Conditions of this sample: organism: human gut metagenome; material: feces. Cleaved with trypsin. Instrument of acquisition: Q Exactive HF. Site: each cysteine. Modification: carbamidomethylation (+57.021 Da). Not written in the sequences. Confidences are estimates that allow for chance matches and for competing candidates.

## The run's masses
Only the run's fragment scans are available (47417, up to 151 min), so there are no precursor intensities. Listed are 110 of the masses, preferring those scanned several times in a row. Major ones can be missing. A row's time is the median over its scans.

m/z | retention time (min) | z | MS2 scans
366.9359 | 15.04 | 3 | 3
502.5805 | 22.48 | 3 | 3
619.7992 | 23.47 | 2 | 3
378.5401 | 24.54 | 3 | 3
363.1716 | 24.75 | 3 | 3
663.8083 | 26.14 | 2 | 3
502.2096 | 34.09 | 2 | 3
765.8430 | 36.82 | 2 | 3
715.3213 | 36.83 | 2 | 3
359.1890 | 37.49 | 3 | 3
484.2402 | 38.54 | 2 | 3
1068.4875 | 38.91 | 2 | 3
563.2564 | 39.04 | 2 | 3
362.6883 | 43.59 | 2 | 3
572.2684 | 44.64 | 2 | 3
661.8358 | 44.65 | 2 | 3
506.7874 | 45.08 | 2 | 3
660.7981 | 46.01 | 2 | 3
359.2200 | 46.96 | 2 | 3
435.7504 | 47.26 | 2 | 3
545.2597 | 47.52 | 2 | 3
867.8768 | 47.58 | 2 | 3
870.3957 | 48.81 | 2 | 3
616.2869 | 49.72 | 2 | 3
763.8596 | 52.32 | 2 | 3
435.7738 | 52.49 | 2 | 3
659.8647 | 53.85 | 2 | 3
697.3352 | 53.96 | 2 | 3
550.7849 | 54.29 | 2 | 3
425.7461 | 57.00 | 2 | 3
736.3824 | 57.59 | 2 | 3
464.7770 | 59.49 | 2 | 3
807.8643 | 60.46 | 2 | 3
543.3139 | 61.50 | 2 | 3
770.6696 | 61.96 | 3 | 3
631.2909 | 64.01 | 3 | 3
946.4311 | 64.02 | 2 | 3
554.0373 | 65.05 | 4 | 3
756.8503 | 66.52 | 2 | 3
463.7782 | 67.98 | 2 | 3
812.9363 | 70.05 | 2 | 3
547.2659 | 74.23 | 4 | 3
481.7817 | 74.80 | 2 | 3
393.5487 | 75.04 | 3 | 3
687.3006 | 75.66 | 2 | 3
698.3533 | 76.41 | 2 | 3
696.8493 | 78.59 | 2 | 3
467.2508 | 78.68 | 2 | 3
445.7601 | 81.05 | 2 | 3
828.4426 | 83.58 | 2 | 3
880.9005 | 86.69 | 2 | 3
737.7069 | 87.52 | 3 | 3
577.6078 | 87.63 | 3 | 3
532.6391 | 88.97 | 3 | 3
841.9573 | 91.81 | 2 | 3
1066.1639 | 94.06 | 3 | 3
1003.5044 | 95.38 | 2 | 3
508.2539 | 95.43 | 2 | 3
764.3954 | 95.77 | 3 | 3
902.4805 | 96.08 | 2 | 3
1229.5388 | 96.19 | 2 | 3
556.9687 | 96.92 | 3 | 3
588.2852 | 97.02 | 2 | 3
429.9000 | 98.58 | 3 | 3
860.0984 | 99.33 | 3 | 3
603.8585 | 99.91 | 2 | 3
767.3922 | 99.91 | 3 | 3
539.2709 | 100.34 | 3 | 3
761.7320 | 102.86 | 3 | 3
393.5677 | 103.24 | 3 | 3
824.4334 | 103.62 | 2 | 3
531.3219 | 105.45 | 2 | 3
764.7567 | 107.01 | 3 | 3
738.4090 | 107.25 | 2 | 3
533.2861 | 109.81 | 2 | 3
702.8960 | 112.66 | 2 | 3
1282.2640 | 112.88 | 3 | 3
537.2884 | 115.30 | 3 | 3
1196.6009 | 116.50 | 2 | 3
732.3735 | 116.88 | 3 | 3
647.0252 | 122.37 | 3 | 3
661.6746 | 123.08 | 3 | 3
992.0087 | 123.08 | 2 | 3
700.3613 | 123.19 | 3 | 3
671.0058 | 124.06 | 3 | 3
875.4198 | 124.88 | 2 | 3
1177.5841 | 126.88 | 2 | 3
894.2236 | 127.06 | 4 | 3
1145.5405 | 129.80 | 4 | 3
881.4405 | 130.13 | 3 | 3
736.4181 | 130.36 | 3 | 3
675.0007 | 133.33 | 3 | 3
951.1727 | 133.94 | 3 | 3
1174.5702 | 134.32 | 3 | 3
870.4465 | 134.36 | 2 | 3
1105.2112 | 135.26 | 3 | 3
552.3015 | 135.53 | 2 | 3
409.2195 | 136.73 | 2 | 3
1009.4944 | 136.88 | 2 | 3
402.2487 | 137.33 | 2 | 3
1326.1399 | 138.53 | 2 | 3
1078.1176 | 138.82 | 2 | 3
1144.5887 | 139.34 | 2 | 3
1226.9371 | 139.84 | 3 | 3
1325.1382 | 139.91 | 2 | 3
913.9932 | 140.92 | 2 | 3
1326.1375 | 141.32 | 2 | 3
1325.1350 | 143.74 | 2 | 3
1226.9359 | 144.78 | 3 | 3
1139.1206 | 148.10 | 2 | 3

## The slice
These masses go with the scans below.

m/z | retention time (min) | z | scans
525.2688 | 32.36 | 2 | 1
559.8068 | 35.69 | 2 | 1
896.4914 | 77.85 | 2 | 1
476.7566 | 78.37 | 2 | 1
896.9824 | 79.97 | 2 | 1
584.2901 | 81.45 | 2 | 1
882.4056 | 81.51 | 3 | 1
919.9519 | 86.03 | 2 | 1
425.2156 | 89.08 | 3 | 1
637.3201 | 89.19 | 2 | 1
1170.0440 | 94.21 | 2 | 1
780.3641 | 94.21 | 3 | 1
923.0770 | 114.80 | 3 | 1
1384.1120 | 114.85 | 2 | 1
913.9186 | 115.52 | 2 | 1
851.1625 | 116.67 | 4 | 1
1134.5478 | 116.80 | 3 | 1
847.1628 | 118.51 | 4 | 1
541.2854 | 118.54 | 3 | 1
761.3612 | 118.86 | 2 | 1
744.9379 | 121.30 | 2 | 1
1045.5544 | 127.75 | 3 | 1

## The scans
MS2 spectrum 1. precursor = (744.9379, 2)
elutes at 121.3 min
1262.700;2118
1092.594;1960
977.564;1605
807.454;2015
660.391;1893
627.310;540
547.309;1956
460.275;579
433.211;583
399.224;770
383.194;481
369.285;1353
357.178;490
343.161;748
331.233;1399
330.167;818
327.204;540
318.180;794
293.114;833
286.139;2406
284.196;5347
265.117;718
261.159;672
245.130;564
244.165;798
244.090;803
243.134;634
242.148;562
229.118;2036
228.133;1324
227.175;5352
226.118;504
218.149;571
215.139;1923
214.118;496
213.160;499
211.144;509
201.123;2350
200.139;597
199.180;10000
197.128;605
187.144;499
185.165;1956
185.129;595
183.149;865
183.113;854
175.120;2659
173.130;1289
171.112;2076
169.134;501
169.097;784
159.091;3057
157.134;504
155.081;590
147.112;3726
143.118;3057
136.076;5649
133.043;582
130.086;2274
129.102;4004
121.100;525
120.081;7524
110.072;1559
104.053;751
Putative peptide: ILGIDGLFLSELAK, probability 99%
Peak assignments:
mz,ion
199.180,a2
120.081,imm F
227.175,b2
284.196,b3
129.102,y1-H2O
147.112,y1
143.118,internal LG-CO
286.139,internal GID
201.123,y2-NH3
130.086,y1-NH3
1262.700,y12
171.112,internal LG
229.118,internal ID
807.454,y7
1092.594,y10
547.309,y5
215.139,internal EL-CO
660.391,y6
977.564,y9
331.233,y3
330.167,internal LSE
318.180,internal GLF
399.224,internal LGID
343.161,internal GIDG
261.159,internal LF
243.134,internal EL
200.139,y2-H2O
185.129,internal LA
433.211,internal DGLF
460.275,y4
218.149,y2
157.134,internal LA-CO

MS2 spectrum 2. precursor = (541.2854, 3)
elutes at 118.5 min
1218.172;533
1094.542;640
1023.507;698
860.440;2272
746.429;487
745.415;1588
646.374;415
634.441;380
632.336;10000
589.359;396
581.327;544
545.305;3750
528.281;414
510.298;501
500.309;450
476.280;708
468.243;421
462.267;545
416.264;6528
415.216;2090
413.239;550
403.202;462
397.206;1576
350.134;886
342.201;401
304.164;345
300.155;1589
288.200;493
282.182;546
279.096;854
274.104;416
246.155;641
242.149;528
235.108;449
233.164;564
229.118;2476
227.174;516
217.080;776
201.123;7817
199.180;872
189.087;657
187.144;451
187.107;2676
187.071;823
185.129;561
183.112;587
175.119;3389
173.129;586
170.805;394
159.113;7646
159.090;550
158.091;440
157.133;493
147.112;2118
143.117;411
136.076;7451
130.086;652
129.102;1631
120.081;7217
Putative peptide: SVIDIAYDISEGLAR, probability 99%
Peak assignments:
mz,ion
632.336,y6
201.123,internal IS
159.113,a2
136.076,imm Y
416.264,y4
545.305,y5
175.119,y1
187.107,b2
229.118,internal ID
860.440,y8
415.216,b4
300.155,internal DIA
745.415,y7
397.206,b4-H2O
350.134,internal AYD
279.096,internal YD
187.071,internal EG
217.080,internal SE
1023.507,y9
189.087,internal SE-CO
246.155,y2
1094.542,y10
183.112,internal IS-H2O
173.129,internal IS-CO
185.129,internal IA
413.239,internal IDIA
282.182,b3-H2O
581.327,b6-H2O
242.149,internal GLA
510.298,b5-H2O
157.133,internal IA-CO
235.108,internal AY
158.091,y1-NH3
274.104,internal SEG
528.281,y5-NH3
342.201,internal IDI

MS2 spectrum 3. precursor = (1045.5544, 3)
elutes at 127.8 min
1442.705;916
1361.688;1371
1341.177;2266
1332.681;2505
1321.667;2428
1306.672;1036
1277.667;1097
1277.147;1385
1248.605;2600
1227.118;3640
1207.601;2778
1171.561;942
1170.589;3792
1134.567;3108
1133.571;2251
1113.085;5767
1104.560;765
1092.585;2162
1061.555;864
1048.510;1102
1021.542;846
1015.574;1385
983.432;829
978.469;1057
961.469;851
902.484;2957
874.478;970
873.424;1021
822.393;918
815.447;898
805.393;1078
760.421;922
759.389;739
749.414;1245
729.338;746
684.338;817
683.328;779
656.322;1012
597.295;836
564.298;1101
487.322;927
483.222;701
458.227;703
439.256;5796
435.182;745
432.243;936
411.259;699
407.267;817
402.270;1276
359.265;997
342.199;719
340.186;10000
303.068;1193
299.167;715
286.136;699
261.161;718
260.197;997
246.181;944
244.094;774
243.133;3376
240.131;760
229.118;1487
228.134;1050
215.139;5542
Putative peptide: ELPIEVIN(deam)GRPGYINFLDAFNSWQLVK at M+1, probability 90%
Peak assignments:
mz,ion
340.186,b3
439.256,internal PIEV
1113.085,y19^2
215.139,a2
1170.589,y20^2
1227.118,y21^2
243.133,b2
1207.601,y10
1332.681,y23-NH3^2
1341.177,y23^2
1092.585,y9
229.118,internal EV
564.298,b5-H2O
228.134,internal IN
359.265,y3
874.478,y7
246.181,y2
487.322,y4
760.421,y6
1021.542,y8
1104.560,y19-NH3^2
342.199,internal IEV
261.161,internal FL

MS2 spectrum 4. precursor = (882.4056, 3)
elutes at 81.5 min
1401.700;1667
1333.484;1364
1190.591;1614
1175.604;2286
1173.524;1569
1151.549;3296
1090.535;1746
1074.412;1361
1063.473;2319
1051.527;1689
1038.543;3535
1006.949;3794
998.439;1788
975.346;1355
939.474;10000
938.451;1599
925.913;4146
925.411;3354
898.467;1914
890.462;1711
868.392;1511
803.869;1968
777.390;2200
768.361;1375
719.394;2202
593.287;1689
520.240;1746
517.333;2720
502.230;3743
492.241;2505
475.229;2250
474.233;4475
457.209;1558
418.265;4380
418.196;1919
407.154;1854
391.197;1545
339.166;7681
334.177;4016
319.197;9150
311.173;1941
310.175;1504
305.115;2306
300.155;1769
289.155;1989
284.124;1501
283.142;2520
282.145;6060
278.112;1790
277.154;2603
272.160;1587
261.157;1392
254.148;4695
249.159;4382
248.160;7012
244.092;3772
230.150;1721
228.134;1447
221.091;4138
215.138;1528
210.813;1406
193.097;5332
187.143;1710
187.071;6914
Putative peptide: N(deam)GIGYLYNEQSDDHVGYSDVVATK, probability 65% or NGIGYLYN(deam)EQSDDHVGYSDVVATK, probability 20% or NGIGYLYNEQ(deam)SDDHVGYSDVVATK, probability 5%
Peak assignments, assuming the first:
mz,ion
939.474,y9
319.197,y3
248.160,y2
254.148,internal VAT-H2O
418.265,y4
334.177,internal IGY
1038.543,y10
517.333,y5
1175.604,y11
719.394,y7
407.154,internal YNE
520.240,internal LYNE
230.150,y2-H2O
272.160,internal VAT
391.197,internal LYN
228.134,internal GIG

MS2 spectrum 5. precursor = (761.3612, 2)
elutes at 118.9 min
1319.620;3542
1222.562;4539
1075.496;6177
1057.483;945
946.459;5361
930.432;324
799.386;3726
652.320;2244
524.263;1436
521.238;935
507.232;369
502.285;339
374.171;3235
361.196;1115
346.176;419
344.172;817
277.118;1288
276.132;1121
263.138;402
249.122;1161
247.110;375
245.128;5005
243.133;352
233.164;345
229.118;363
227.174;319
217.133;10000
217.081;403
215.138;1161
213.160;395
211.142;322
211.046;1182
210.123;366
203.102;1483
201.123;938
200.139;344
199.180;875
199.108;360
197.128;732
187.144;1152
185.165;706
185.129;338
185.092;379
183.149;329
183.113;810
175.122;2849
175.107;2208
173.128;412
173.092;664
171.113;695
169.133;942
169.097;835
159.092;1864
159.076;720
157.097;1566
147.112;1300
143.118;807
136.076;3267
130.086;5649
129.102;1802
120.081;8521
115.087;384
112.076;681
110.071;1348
Putative peptide: TTPFEFFQYWR, probability 99%
Peak assignments:
mz,ion
217.133,internal PF-CO
120.081,imm F
1075.496,y7
946.459,y6
245.128,internal PF
1222.562,y8
799.386,y5
1319.620,y9
136.076,imm Y
374.171,internal PFE
175.122,y1
652.320,y4
175.107,a2
159.092,imm W
203.102,b2
524.263,y3
277.118,internal FE
249.122,internal FE-CO
276.132,internal FQ
361.196,y2
1057.483,y7-H2O
521.238,internal PFEF
344.172,y2-NH3
171.113,internal TP-CO
346.176,internal TPF
185.092,b2-H2O
507.232,y3-NH3
199.108,internal TP

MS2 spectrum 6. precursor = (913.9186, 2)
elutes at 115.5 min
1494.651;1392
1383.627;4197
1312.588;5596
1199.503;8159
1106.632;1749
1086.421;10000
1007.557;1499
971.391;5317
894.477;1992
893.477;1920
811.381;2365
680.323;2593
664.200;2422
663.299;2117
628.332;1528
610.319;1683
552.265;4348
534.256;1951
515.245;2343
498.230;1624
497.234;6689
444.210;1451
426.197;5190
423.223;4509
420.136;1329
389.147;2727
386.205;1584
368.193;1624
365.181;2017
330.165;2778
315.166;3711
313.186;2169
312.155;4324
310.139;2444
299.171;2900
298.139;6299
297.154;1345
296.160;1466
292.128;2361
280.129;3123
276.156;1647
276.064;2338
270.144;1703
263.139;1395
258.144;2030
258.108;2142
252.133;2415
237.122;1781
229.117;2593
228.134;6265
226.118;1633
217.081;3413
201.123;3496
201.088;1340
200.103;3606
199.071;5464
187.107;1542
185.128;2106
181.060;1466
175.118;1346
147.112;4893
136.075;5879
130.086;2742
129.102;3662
Putative peptide: ESVQALIDCMQEFEK, probability 99%
Peak assignments:
mz,ion
1086.421,y8
1199.503,y9
497.234,b5-H2O
298.139,b3-H2O
228.134,internal VQ
1312.588,y10
199.071,b2-H2O
971.391,y7
426.197,b4-H2O
147.112,y1
423.223,y3
552.265,y4
1383.627,y11
315.166,internal SVQ
129.102,y1-H2O
200.103,internal QA
201.123,internal ID-CO
217.081,b2
299.171,internal VQA
130.086,y1-NH3
389.147,internal IDC
229.117,internal ID
680.323,y5
515.245,b5
276.064,internal DC
313.186,internal QAL
258.108,internal QE
663.299,y5-NH3
185.128,internal AL
258.144,y2-H2O
534.256,y4-H2O
610.319,b6-H2O
276.156,y2
386.205,internal SVQA
187.107,internal SV
628.332,b6
444.210,b4
1494.651,y12-NH3
297.154,internal SVQ-H2O
420.136,internal CMQ

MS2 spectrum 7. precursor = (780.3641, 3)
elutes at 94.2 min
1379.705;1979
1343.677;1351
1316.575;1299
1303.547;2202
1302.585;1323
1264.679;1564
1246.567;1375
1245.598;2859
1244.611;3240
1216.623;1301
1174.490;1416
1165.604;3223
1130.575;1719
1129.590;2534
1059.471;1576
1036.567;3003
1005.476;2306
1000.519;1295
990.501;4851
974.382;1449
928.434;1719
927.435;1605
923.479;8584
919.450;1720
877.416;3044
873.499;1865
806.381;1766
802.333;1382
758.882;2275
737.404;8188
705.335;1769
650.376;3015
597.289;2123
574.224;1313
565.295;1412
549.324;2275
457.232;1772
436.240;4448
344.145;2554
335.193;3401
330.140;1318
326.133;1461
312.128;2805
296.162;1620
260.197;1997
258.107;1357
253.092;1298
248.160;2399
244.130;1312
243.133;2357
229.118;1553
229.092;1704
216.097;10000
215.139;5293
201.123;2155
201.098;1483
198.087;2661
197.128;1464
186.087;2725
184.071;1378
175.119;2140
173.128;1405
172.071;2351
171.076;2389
Putative peptide: GGGGTGDTGYHDVEIWSTLTSTK, probability 99%
Peak assignments:
mz,ion
216.097,internal GGT
923.479,y8
737.404,y7
436.240,y4
335.193,y3
1165.604,y10
650.376,y6
1036.567,y9
312.128,b5-H2O
198.087,internal GGT-H2O
344.145,internal DVE
248.160,y2
172.071,b3
1005.476,y18^2
549.324,y5
758.882,y13^2
1379.705,y12
457.232,internal DVEI
919.450,y16^2
229.092,b4
1264.679,y11
201.098,a4
326.133,internal DVE-H2O
330.140,b5

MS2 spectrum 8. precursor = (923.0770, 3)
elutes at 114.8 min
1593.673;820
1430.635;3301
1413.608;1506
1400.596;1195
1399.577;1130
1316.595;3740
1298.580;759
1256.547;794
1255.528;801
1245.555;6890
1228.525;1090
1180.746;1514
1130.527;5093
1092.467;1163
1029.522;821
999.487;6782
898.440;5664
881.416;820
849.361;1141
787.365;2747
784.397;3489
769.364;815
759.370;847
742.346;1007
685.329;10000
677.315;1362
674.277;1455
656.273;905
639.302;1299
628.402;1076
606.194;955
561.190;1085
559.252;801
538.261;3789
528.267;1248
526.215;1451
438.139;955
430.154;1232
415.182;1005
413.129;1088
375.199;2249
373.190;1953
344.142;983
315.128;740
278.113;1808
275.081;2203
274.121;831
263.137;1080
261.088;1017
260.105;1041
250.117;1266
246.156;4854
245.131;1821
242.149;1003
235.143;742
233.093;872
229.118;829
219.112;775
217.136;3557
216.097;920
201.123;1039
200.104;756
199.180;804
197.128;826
Putative peptide: LMQADDLLCNYNADMTNVFYEAR, probability 99%
Peak assignments:
mz,ion
685.329,y5
1245.555,y10
999.487,y8
898.440,y7
1130.527,y9
246.156,y2
538.261,y4
1316.595,y11
217.136,a2
784.397,y6
1430.635,y12
787.365,b7
375.199,y3
275.081,internal CN
373.190,b3
245.131,b2
278.113,internal NY
1413.608,y12-NH3
674.277,b6
250.117,internal NY-CO
430.154,internal QADD
1228.525,y10-NH3
260.105,internal MQ
201.123,internal DL-CO
415.182,internal ADDL
344.142,internal DDL
216.097,internal TN
656.273,b6-H2O
233.093,internal MT
759.370,a7
274.121,internal LC
229.118,internal DL
881.416,y7-NH3
559.252,b5
1298.580,y11-H2O
200.104,internal QA
315.128,internal QAD

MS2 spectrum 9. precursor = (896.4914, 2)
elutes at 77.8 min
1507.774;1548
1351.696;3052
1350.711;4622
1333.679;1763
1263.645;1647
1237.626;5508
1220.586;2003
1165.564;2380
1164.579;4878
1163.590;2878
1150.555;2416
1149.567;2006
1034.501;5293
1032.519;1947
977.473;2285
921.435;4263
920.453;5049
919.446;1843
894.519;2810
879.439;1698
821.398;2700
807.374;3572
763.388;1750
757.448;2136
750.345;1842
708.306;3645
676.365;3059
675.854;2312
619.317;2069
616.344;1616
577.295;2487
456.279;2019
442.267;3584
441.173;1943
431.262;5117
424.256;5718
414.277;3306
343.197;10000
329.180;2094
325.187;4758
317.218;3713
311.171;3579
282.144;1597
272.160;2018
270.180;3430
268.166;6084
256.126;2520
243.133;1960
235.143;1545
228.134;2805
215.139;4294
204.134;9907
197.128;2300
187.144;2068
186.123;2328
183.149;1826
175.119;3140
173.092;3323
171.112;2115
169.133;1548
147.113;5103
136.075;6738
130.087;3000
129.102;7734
Putative peptide: ATIGVIGNGDHNLVNIGK, probability 99%
Peak assignments:
mz,ion
343.197,b4
204.134,y2
129.102,y1-H2O
268.166,b3-H2O
424.256,b5-H2O
1237.626,y12
431.262,y4
147.113,y1
325.187,b4-H2O
1350.711,y13
215.139,internal TI
317.218,y3
442.267,b5
270.180,internal IGV
173.092,b2
130.087,y1-NH3
894.519,y8
228.134,internal NL
186.123,y2-H2O
675.854,y13^2
197.128,internal TI-H2O
757.448,y7
171.112,internal IG
619.317,y12^2
187.144,internal TI-CO
272.160,internal TIG
1149.567,b12
1333.679,y13-NH3

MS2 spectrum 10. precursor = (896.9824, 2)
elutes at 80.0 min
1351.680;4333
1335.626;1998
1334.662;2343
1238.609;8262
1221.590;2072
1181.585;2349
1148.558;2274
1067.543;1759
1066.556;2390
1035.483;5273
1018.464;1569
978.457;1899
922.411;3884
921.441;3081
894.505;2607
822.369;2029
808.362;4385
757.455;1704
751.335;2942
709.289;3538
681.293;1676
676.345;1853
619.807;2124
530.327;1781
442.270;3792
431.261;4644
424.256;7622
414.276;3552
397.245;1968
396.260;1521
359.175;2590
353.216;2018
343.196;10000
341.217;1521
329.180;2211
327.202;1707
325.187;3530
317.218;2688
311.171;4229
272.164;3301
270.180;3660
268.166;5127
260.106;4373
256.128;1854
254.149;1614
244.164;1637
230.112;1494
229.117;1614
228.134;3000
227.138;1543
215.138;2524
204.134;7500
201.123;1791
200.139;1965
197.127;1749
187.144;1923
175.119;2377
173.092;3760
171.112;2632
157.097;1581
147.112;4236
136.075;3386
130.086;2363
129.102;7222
Against scan 9, the neutral mass is about 0.98 Da heavier. Shared peaks include that scan's b4, b5, y1, y2, y3, y4, y7 and y8. Moved by the same mass, divided by the ion's charge: that scan's y12 to 1238.609, y12^2 to 619.807, y13 to 1351.680, y13^2 to 676.345.
Putative peptide: ATIGVIGN(deam)GDHNLVNIGK, probability 75%
Peak assignments:
mz,ion
343.196,b4
1238.609,y12
424.256,b5-H2O
204.134,y2
129.102,y1-H2O
268.166,b3-H2O
431.261,y4
1351.680,y13
147.112,y1
442.270,b5
173.092,b2
270.180,internal IGV
325.187,b4-H2O
228.134,internal NL
317.218,y3
171.112,internal IG
894.505,y8
215.138,internal TI
1066.556,y10
130.086,y1-NH3
1181.585,y11
1334.662,y13-NH3
619.807,y12^2
1221.590,y12-NH3
200.139,internal NL-CO
187.144,internal TI-CO
676.345,y13^2
530.327,y5
197.127,internal TI-H2O
327.202,internal NLV
757.455,y7
157.097,internal GV

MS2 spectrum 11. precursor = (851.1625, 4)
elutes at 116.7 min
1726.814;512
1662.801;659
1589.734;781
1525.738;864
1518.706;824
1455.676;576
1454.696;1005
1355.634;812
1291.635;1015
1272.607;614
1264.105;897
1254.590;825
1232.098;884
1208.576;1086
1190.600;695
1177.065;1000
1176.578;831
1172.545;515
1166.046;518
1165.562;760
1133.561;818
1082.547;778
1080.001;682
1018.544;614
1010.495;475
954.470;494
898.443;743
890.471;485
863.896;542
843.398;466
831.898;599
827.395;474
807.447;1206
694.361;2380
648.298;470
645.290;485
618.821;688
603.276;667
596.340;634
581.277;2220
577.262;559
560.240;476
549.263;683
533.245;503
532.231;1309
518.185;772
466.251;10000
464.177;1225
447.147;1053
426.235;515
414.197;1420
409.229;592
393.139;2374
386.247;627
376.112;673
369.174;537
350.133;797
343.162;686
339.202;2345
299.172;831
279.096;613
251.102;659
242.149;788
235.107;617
Putative peptide: ALNDYAPIQSGIMSTIHAYTGDQM(ox)ILDGPHR, probability 99%
Peak assignments:
mz,ion
466.251,y4
694.361,y6
393.139,internal NDY
339.202,internal PIQ
581.277,y5
414.197,b4
464.177,internal NDYA
807.447,y7
1208.576,y22^2
1291.635,y12-CH4SO
1454.696,y13-CH4SO
1264.105,y23-NH3^2
1525.738,y14-CH4SO
299.172,b3
1176.578,y22-CH4SO^2
1254.590,y11
1518.706,y13
1133.561,y10-CH4SO
1355.634,y12
350.133,internal DYA
242.149,internal IQ
1589.734,y14
1082.547,y9
898.443,b17-NH3^2
343.162,internal LND
549.263,a5
1080.001,y19^2
251.102,internal DY-CO
1662.801,y15-CH4SO
596.340,internal PIQSGI
235.107,internal YA
1018.544,y9-CH4SO
1272.607,y23^2
279.096,internal DY
831.898,y15-CH4SO^2
409.229,y3
577.262,b5
863.896,y15^2
426.235,internal PIQS
1726.814,y15
954.470,y8
560.240,b5-NH3
648.298,b6

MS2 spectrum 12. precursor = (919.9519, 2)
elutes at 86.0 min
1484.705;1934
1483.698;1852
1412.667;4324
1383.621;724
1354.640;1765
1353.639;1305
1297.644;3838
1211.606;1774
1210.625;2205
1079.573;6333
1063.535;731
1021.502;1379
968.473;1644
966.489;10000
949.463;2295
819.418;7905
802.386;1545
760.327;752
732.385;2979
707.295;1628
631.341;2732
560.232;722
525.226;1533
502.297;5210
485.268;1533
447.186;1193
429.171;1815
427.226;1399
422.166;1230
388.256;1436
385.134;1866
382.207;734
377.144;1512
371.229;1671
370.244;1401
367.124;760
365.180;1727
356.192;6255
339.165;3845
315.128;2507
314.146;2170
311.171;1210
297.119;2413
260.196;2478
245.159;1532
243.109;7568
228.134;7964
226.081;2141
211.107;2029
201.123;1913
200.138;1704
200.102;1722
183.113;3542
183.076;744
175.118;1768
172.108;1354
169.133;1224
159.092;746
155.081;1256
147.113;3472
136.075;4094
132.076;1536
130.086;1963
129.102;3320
Putative peptide: LNQADSMIFSTENQLK, probability 99%
Peak assignments:
mz,ion
966.489,y8
228.134,b2
819.418,y7
243.109,internal NQ
1079.573,y9
356.192,b3
502.297,y4
1412.667,y12
339.165,b3-NH3
1297.644,y11
147.113,y1
129.102,y1-H2O
732.385,y6
631.341,y5
315.128,internal QAD
260.196,y2
949.463,y8-NH3
314.146,internal NQA
211.107,b2-NH3
130.086,y1-NH3
1484.705,y13 13C
1483.698,y13
429.171,internal NQAD
200.102,internal QA
200.138,a2
371.229,y3-NH3
802.386,y7-NH3
485.268,y4-NH3
525.226,b5-NH3
388.256,y3
370.244,y3-H2O
427.226,b4
172.108,internal QA-CO
760.327,b7

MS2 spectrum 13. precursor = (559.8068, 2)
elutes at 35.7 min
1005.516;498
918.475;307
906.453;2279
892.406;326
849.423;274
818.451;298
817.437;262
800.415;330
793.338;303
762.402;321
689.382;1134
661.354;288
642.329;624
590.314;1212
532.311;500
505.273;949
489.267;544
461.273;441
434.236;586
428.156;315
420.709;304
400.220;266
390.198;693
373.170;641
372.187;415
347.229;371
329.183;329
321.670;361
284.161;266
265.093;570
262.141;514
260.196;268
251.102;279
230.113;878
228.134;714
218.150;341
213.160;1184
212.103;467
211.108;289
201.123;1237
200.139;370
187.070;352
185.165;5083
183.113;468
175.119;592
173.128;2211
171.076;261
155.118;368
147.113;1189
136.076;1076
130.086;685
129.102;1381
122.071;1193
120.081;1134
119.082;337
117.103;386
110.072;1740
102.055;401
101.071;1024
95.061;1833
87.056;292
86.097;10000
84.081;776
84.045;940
Putative peptide: IVGSTEANSLK, probability 99%
Peak assignments:
mz,ion
86.097,imm L/I
185.165,a2
906.453,y9
173.128,internal SL-CO
129.102,y1-H2O
201.123,internal SL
147.113,y1
213.160,b2
84.045,imm E-H2O
84.081,imm K-NH3
130.086,y1-NH3
532.311,y5
1005.516,y10
183.113,internal SL-H2O
461.273,y4
102.055,imm E
347.229,y3
762.402,y7
87.056,imm N
661.354,y6
849.423,y8
260.196,y2

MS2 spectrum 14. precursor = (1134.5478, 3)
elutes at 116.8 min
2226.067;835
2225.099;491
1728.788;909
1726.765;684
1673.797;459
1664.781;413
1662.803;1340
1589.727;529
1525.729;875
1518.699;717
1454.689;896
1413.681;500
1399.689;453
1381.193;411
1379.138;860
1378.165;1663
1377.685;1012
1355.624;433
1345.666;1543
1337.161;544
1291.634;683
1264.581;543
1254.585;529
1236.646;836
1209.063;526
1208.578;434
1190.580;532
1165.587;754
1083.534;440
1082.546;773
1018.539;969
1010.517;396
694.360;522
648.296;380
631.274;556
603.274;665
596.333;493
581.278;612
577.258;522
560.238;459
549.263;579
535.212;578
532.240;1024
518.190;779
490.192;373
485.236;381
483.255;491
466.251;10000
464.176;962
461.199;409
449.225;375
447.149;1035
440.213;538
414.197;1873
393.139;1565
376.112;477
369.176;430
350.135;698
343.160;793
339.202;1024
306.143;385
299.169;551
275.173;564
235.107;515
The same neutral mass as scan 11, at another charge and at about the same time. Recurring here: scan 11's y5, y6, y9, y11, y12, y13, y14 and y22^2.
Putative peptide: ALNDYAPIQSGIMSTIHAYTGDQM(ox)ILDGPHR, probability 90%
Peak assignments:
mz,ion
466.251,y4
414.197,b4
393.139,internal NDY
1345.666,y25-CH4SO^2
1662.803,y15-CH4SO
339.202,internal PIQ
1377.685,y25^2
1018.539,y9-CH4SO
464.176,internal NDYA
1454.689,y13-CH4SO
1525.729,y14-CH4SO
343.160,internal LND
1082.546,y9
1518.699,y13
350.135,internal DYA
1726.765,y15
1291.634,y12-CH4SO
581.278,y5
549.263,a5
631.274,b6-NH3
299.169,b3
1190.580,y11-CH4SO
1254.585,y11
1589.727,y14
694.360,y6
577.258,b5
483.255,internal PIQSG
560.238,b5-NH3
1208.578,y22^2
1355.624,y12
648.296,b6
449.225,y4-NH3

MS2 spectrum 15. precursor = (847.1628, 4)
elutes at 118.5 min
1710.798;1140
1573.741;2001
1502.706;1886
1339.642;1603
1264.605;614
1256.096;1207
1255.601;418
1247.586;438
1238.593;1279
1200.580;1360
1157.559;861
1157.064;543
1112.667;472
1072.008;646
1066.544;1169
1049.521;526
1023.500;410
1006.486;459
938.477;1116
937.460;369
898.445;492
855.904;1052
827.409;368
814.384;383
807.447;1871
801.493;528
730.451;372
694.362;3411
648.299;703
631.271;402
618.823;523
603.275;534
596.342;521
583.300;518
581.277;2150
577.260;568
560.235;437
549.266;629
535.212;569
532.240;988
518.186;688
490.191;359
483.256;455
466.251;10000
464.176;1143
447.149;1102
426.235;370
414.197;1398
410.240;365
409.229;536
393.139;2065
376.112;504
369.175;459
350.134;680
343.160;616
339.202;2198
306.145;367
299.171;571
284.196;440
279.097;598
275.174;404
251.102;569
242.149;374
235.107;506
Compared with scan 11, the neutral mass is about 16.00 Da lighter. Shared peaks include scan 11's b4, b5, b6, y3, y4, y5, y6 and y7. Shifted by that mass: that scan's y9 to 1066.544, y11 to 1238.593, y12 to 1339.642, y13 to 1502.706, y14 to 1573.741.
Putative peptide: ALNDYAPIQSGIMSTIHAYTGDQMILDGPHR, probability 99%
Peak assignments:
mz,ion
466.251,y4
694.362,y6
339.202,internal PIQ
581.277,y5
393.139,internal NDY
1573.741,y14
1502.706,y13
807.447,y7
1339.642,y12
414.197,b4
1200.580,y22^2
1238.593,y11
1256.096,y23-NH3^2
1066.544,y9
464.176,internal NDYA
1710.798,y15
855.904,y15^2
1157.559,y21^2 13C
648.299,b6
350.134,internal DYA
1072.008,y19^2
549.266,a5
343.160,internal LND
1264.605,y23^2
279.097,internal DY
299.171,b3
251.102,internal DY-CO
577.260,b5
1157.064,y21^2
409.229,y3
1049.521,y9-NH3
596.342,internal PIQSGI
235.107,internal YA
898.445,b17-NH3^2
1006.486,y18^2
483.256,internal PIQSG
560.235,b5-NH3
1255.601,y23-H2O^2
631.271,b6-NH3
242.149,internal IQ
426.235,internal PIQS
410.240,internal APIQ

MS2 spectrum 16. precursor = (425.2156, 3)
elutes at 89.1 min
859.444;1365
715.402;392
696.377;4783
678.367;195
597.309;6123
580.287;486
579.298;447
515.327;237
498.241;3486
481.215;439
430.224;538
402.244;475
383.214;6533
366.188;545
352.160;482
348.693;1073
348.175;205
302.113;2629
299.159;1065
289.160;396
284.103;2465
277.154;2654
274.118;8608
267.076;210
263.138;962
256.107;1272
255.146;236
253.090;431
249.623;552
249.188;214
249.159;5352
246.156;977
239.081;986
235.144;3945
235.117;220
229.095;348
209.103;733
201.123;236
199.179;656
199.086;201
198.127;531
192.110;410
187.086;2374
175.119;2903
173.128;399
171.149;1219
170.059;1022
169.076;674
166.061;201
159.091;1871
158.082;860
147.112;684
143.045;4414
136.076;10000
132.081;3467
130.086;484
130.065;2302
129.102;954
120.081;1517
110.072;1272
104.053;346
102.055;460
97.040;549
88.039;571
Putative peptide: DWLYVVDHAR, probability 99%
Peak assignments:
mz,ion
136.076,imm Y
274.118,a2
383.214,y3
597.309,y5
249.159,internal LY-CO
696.377,y6
235.144,internal YV-CO
498.241,y4
175.119,y1
277.154,internal LY
302.113,b2
284.103,b2-H2O
159.091,imm W
859.444,y7
110.072,imm H
348.693,y6^2
299.159,y5^2
246.156,y2
263.138,internal YV
209.103,internal HA
88.039,a1
249.623,y4^2
366.188,y3-NH3
430.224,y7^2
580.287,y5-NH3
352.160,internal VDH
579.298,y5-H2O
481.215,y4-NH3
253.090,internal DH
192.110,y3^2
678.367,y6-H2O

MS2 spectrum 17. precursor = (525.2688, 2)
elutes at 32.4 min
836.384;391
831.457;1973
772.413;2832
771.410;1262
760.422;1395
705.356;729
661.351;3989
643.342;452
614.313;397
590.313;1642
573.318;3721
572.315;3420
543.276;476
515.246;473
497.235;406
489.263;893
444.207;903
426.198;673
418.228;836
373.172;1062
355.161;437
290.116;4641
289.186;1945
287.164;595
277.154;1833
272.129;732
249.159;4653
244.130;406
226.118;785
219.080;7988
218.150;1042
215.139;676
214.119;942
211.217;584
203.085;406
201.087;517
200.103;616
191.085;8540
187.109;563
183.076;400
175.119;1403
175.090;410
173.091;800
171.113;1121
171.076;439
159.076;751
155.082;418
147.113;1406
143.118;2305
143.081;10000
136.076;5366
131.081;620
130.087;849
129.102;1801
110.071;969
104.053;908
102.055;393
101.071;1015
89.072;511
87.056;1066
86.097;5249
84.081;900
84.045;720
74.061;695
Putative peptide: SMAVATAEAAK, probability 99%
Peak assignments:
mz,ion
191.085,a2
219.080,b2
290.116,b3
661.351,y7
831.457,y9
289.186,y3
129.102,y1-H2O
590.313,y6
147.113,y1
760.422,y8
373.172,internal ATAE
218.150,y2
104.053,imm M
84.081,imm K-NH3
489.263,y5
130.087,y1-NH3
418.228,y4
226.118,internal ATA-H2O
84.045,imm E-H2O
74.061,imm T
643.342,y7-H2O
244.130,internal ATA
102.055,imm E

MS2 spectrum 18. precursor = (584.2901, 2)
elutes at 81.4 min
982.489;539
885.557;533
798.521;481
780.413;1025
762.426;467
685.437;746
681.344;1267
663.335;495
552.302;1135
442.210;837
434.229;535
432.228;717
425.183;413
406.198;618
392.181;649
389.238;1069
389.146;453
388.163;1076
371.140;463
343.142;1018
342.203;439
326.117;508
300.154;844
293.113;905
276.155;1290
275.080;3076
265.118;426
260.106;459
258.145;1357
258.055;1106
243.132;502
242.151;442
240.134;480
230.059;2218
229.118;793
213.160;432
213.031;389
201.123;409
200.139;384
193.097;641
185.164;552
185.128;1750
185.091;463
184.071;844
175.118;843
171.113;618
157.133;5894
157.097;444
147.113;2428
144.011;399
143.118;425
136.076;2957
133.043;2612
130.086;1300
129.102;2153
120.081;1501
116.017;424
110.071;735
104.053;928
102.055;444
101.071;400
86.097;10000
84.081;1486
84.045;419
Putative peptide: CNLVEYLEK, probability 98%
Peak assignments:
mz,ion
86.097,imm L/I
275.080,b2
136.076,imm Y
133.043,a1
147.113,y1
129.102,y1-H2O
84.081,imm K-NH3
258.145,y2-H2O
130.086,y1-NH3
276.155,y2
681.344,y5
552.302,y4
258.055,b2-NH3
388.163,b3
389.238,y3
780.413,y6
293.113,internal EY
229.118,internal VE
392.181,internal VEY
406.198,internal EYL
185.164,internal LV-CO
243.132,internal LE
663.335,y5-H2O
371.140,b3-NH3
102.055,imm E
342.203,internal LVE
213.160,internal LV
265.118,internal EY-CO
84.045,imm E-H2O
201.123,internal VE-CO

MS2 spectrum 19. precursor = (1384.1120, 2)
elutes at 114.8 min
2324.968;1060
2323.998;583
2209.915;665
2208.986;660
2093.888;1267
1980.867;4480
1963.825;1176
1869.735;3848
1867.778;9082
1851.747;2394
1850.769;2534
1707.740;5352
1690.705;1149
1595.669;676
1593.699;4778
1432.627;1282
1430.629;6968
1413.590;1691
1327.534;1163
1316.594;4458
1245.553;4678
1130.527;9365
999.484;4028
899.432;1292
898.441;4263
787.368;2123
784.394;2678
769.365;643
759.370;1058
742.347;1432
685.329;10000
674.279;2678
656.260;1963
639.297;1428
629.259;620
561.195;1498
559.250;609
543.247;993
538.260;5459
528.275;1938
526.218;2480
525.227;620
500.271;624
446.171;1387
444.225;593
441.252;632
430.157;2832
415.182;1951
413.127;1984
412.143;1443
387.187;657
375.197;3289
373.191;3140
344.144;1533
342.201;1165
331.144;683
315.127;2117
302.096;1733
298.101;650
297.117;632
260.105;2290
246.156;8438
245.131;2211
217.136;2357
The same neutral mass as scan 8, at another charge and at about the same time. Recurring here: scan 8's y5, y6, y7, y8, y9, y10, y11 and y12.
Putative peptide: LMQADDLLCNYNADMTNVFYEAR, probability 99%
Peak assignments:
mz,ion
685.329,y5
1130.527,y9
1867.778,y15
246.156,y2
1430.629,y12
538.260,y4
1707.740,y14
1593.699,y13
1245.553,y10
1980.867,y16
1316.594,y11
898.441,y7
999.484,y8
375.197,y3
373.191,b3
430.157,internal QADD
674.279,b6
784.394,y6
1850.769,y15-NH3
1851.747,b16-H2O
217.136,a2
260.105,internal MQ
245.131,b2
787.368,b7
315.127,internal QAD
656.260,b6-H2O
415.182,internal ADDL
302.096,internal ADD
1413.590,y12-NH3
344.144,internal DDL
446.171,internal MQAD
1963.825,y16-NH3
342.201,internal DLL
1690.705,y14-NH3
759.370,a7
331.144,internal MQA
2208.986,y18
769.365,b7-H2O
559.250,b5
444.225,b4
2323.998,y19

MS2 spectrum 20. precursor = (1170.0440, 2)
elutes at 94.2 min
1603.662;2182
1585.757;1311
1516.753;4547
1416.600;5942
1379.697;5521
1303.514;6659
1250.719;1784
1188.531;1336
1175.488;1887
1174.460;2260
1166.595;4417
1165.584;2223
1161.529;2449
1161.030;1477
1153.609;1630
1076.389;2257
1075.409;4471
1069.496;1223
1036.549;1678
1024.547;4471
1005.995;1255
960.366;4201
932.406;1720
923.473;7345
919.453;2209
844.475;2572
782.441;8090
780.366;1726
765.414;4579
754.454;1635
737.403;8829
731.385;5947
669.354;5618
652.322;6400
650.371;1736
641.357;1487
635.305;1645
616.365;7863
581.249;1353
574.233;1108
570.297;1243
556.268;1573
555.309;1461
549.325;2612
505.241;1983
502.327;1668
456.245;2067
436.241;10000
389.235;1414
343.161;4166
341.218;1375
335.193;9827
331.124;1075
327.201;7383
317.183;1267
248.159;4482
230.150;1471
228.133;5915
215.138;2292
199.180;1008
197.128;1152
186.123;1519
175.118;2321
Same neutral mass as scan 7, in a different charge state and at about the same time. Recurring here: scan 7's y4, y5, y6, y7, y8, y9, y12 and y16^2.
Putative peptide: GGGGTGDTGYHDVEIWSTLTSTK, probability 99%
Peak assignments:
mz,ion
436.241,y4
335.193,y3
737.403,y7
923.473,y8
1303.514,b14
1416.600,b15
1379.697,y12
1516.753,y13
248.159,y2
1075.409,b12
960.366,b11
549.325,y5
1161.529,parent-NH3^2
215.138,internal TL
1174.460,b13
919.453,y16^2
650.371,y6
1036.549,y9
1161.030,parent-H2O^2
230.150,y2-H2O
317.183,y3-H2O
197.128,internal TL-H2O
331.124,internal GTGD

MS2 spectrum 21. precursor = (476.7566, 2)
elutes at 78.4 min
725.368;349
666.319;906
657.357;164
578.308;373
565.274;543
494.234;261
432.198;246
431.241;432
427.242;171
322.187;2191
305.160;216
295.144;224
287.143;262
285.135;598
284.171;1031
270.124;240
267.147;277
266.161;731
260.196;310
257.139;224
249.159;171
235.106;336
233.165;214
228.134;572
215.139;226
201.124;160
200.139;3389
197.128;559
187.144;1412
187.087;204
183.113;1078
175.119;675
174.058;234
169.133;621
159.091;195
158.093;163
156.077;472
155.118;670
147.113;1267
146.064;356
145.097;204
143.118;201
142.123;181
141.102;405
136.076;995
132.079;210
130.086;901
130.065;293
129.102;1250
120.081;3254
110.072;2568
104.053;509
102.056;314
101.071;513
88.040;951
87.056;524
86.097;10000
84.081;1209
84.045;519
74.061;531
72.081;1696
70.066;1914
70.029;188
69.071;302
Putative peptide: NLFFFHK, probability 85%
Peak assignments:
mz,ion
86.097,imm L/I
200.139,a2
120.081,imm F
110.072,imm H
147.113,y1
129.102,y1-H2O
84.081,imm K-NH3
284.171,y2
130.086,y1-NH3
266.161,y2-H2O
285.135,internal FH
228.134,b2
87.056,a1
431.241,y3
578.308,y4
267.147,y2-NH3
295.144,internal FF
257.139,internal FH-CO

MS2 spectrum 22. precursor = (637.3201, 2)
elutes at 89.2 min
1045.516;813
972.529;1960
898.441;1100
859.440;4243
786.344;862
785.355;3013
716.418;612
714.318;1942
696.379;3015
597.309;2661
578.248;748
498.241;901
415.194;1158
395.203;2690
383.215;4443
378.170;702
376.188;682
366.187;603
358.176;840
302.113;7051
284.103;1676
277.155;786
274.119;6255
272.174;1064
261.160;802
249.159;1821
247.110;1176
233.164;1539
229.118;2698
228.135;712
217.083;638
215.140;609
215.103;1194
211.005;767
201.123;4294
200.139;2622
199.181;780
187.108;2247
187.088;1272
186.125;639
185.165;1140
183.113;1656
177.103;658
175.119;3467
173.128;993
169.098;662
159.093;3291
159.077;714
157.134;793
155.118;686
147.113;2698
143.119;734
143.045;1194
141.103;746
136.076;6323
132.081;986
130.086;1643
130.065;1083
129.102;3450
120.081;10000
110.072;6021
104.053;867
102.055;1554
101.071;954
The same neutral mass as scan 16, at another charge and at about the same time. The peaks in common include that scan's b2, y1, y3, y4, y5, y6 and y7.
Putative peptide: DWLYVVDHAR, probability 99%
Peak assignments:
mz,ion
302.113,b2
136.076,imm Y
274.119,a2
110.072,imm H
383.215,y3
859.440,y7
175.119,y1
159.093,imm W
696.379,y6
597.309,y5
187.108,internal VD-CO
972.529,y8
249.159,internal LY-CO
284.103,b2-H2O
215.103,internal VD
415.194,b3
498.241,y4
277.155,internal LY
366.187,y3-NH3

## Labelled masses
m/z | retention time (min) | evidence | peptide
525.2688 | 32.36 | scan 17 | SMAVATAEAAK
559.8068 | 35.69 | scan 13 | IVGSTEANSLK
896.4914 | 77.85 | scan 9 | ATIGVIGNGDHNLVNIGK
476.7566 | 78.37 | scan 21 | NLFFFHK
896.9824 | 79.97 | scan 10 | ATIGVIGN(deam)GDHNLVNIGK (uncertain)
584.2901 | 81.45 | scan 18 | CNLVEYLEK
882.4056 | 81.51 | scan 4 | N(deam)GIGYLYNEQSDDHVGYSDVVATK (uncertain)
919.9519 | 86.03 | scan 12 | LNQADSMIFSTENQLK
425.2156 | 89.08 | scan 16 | DWLYVVDHAR
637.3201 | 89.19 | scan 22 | DWLYVVDHAR
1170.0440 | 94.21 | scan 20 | GGGGTGDTGYHDVEIWSTLTSTK
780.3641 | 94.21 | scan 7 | GGGGTGDTGYHDVEIWSTLTSTK
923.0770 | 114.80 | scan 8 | LMQADDLLCNYNADMTNVFYEAR
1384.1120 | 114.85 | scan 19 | LMQADDLLCNYNADMTNVFYEAR
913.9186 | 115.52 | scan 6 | ESVQALIDCMQEFEK
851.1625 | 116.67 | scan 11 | ALNDYAPIQSGIMSTIHAYTGDQM(ox)ILDGPHR
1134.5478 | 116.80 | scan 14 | ALNDYAPIQSGIMSTIHAYTGDQM(ox)ILDGPHR
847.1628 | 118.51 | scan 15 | ALNDYAPIQSGIMSTIHAYTGDQMILDGPHR
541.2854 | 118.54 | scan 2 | SVIDIAYDISEGLAR
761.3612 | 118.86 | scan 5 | TTPFEFFQYWR
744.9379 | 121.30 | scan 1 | ILGIDGLFLSELAK
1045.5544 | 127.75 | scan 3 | ELPIEVIN(deam)GRPGYINFLDAFNSWQLVK at M+1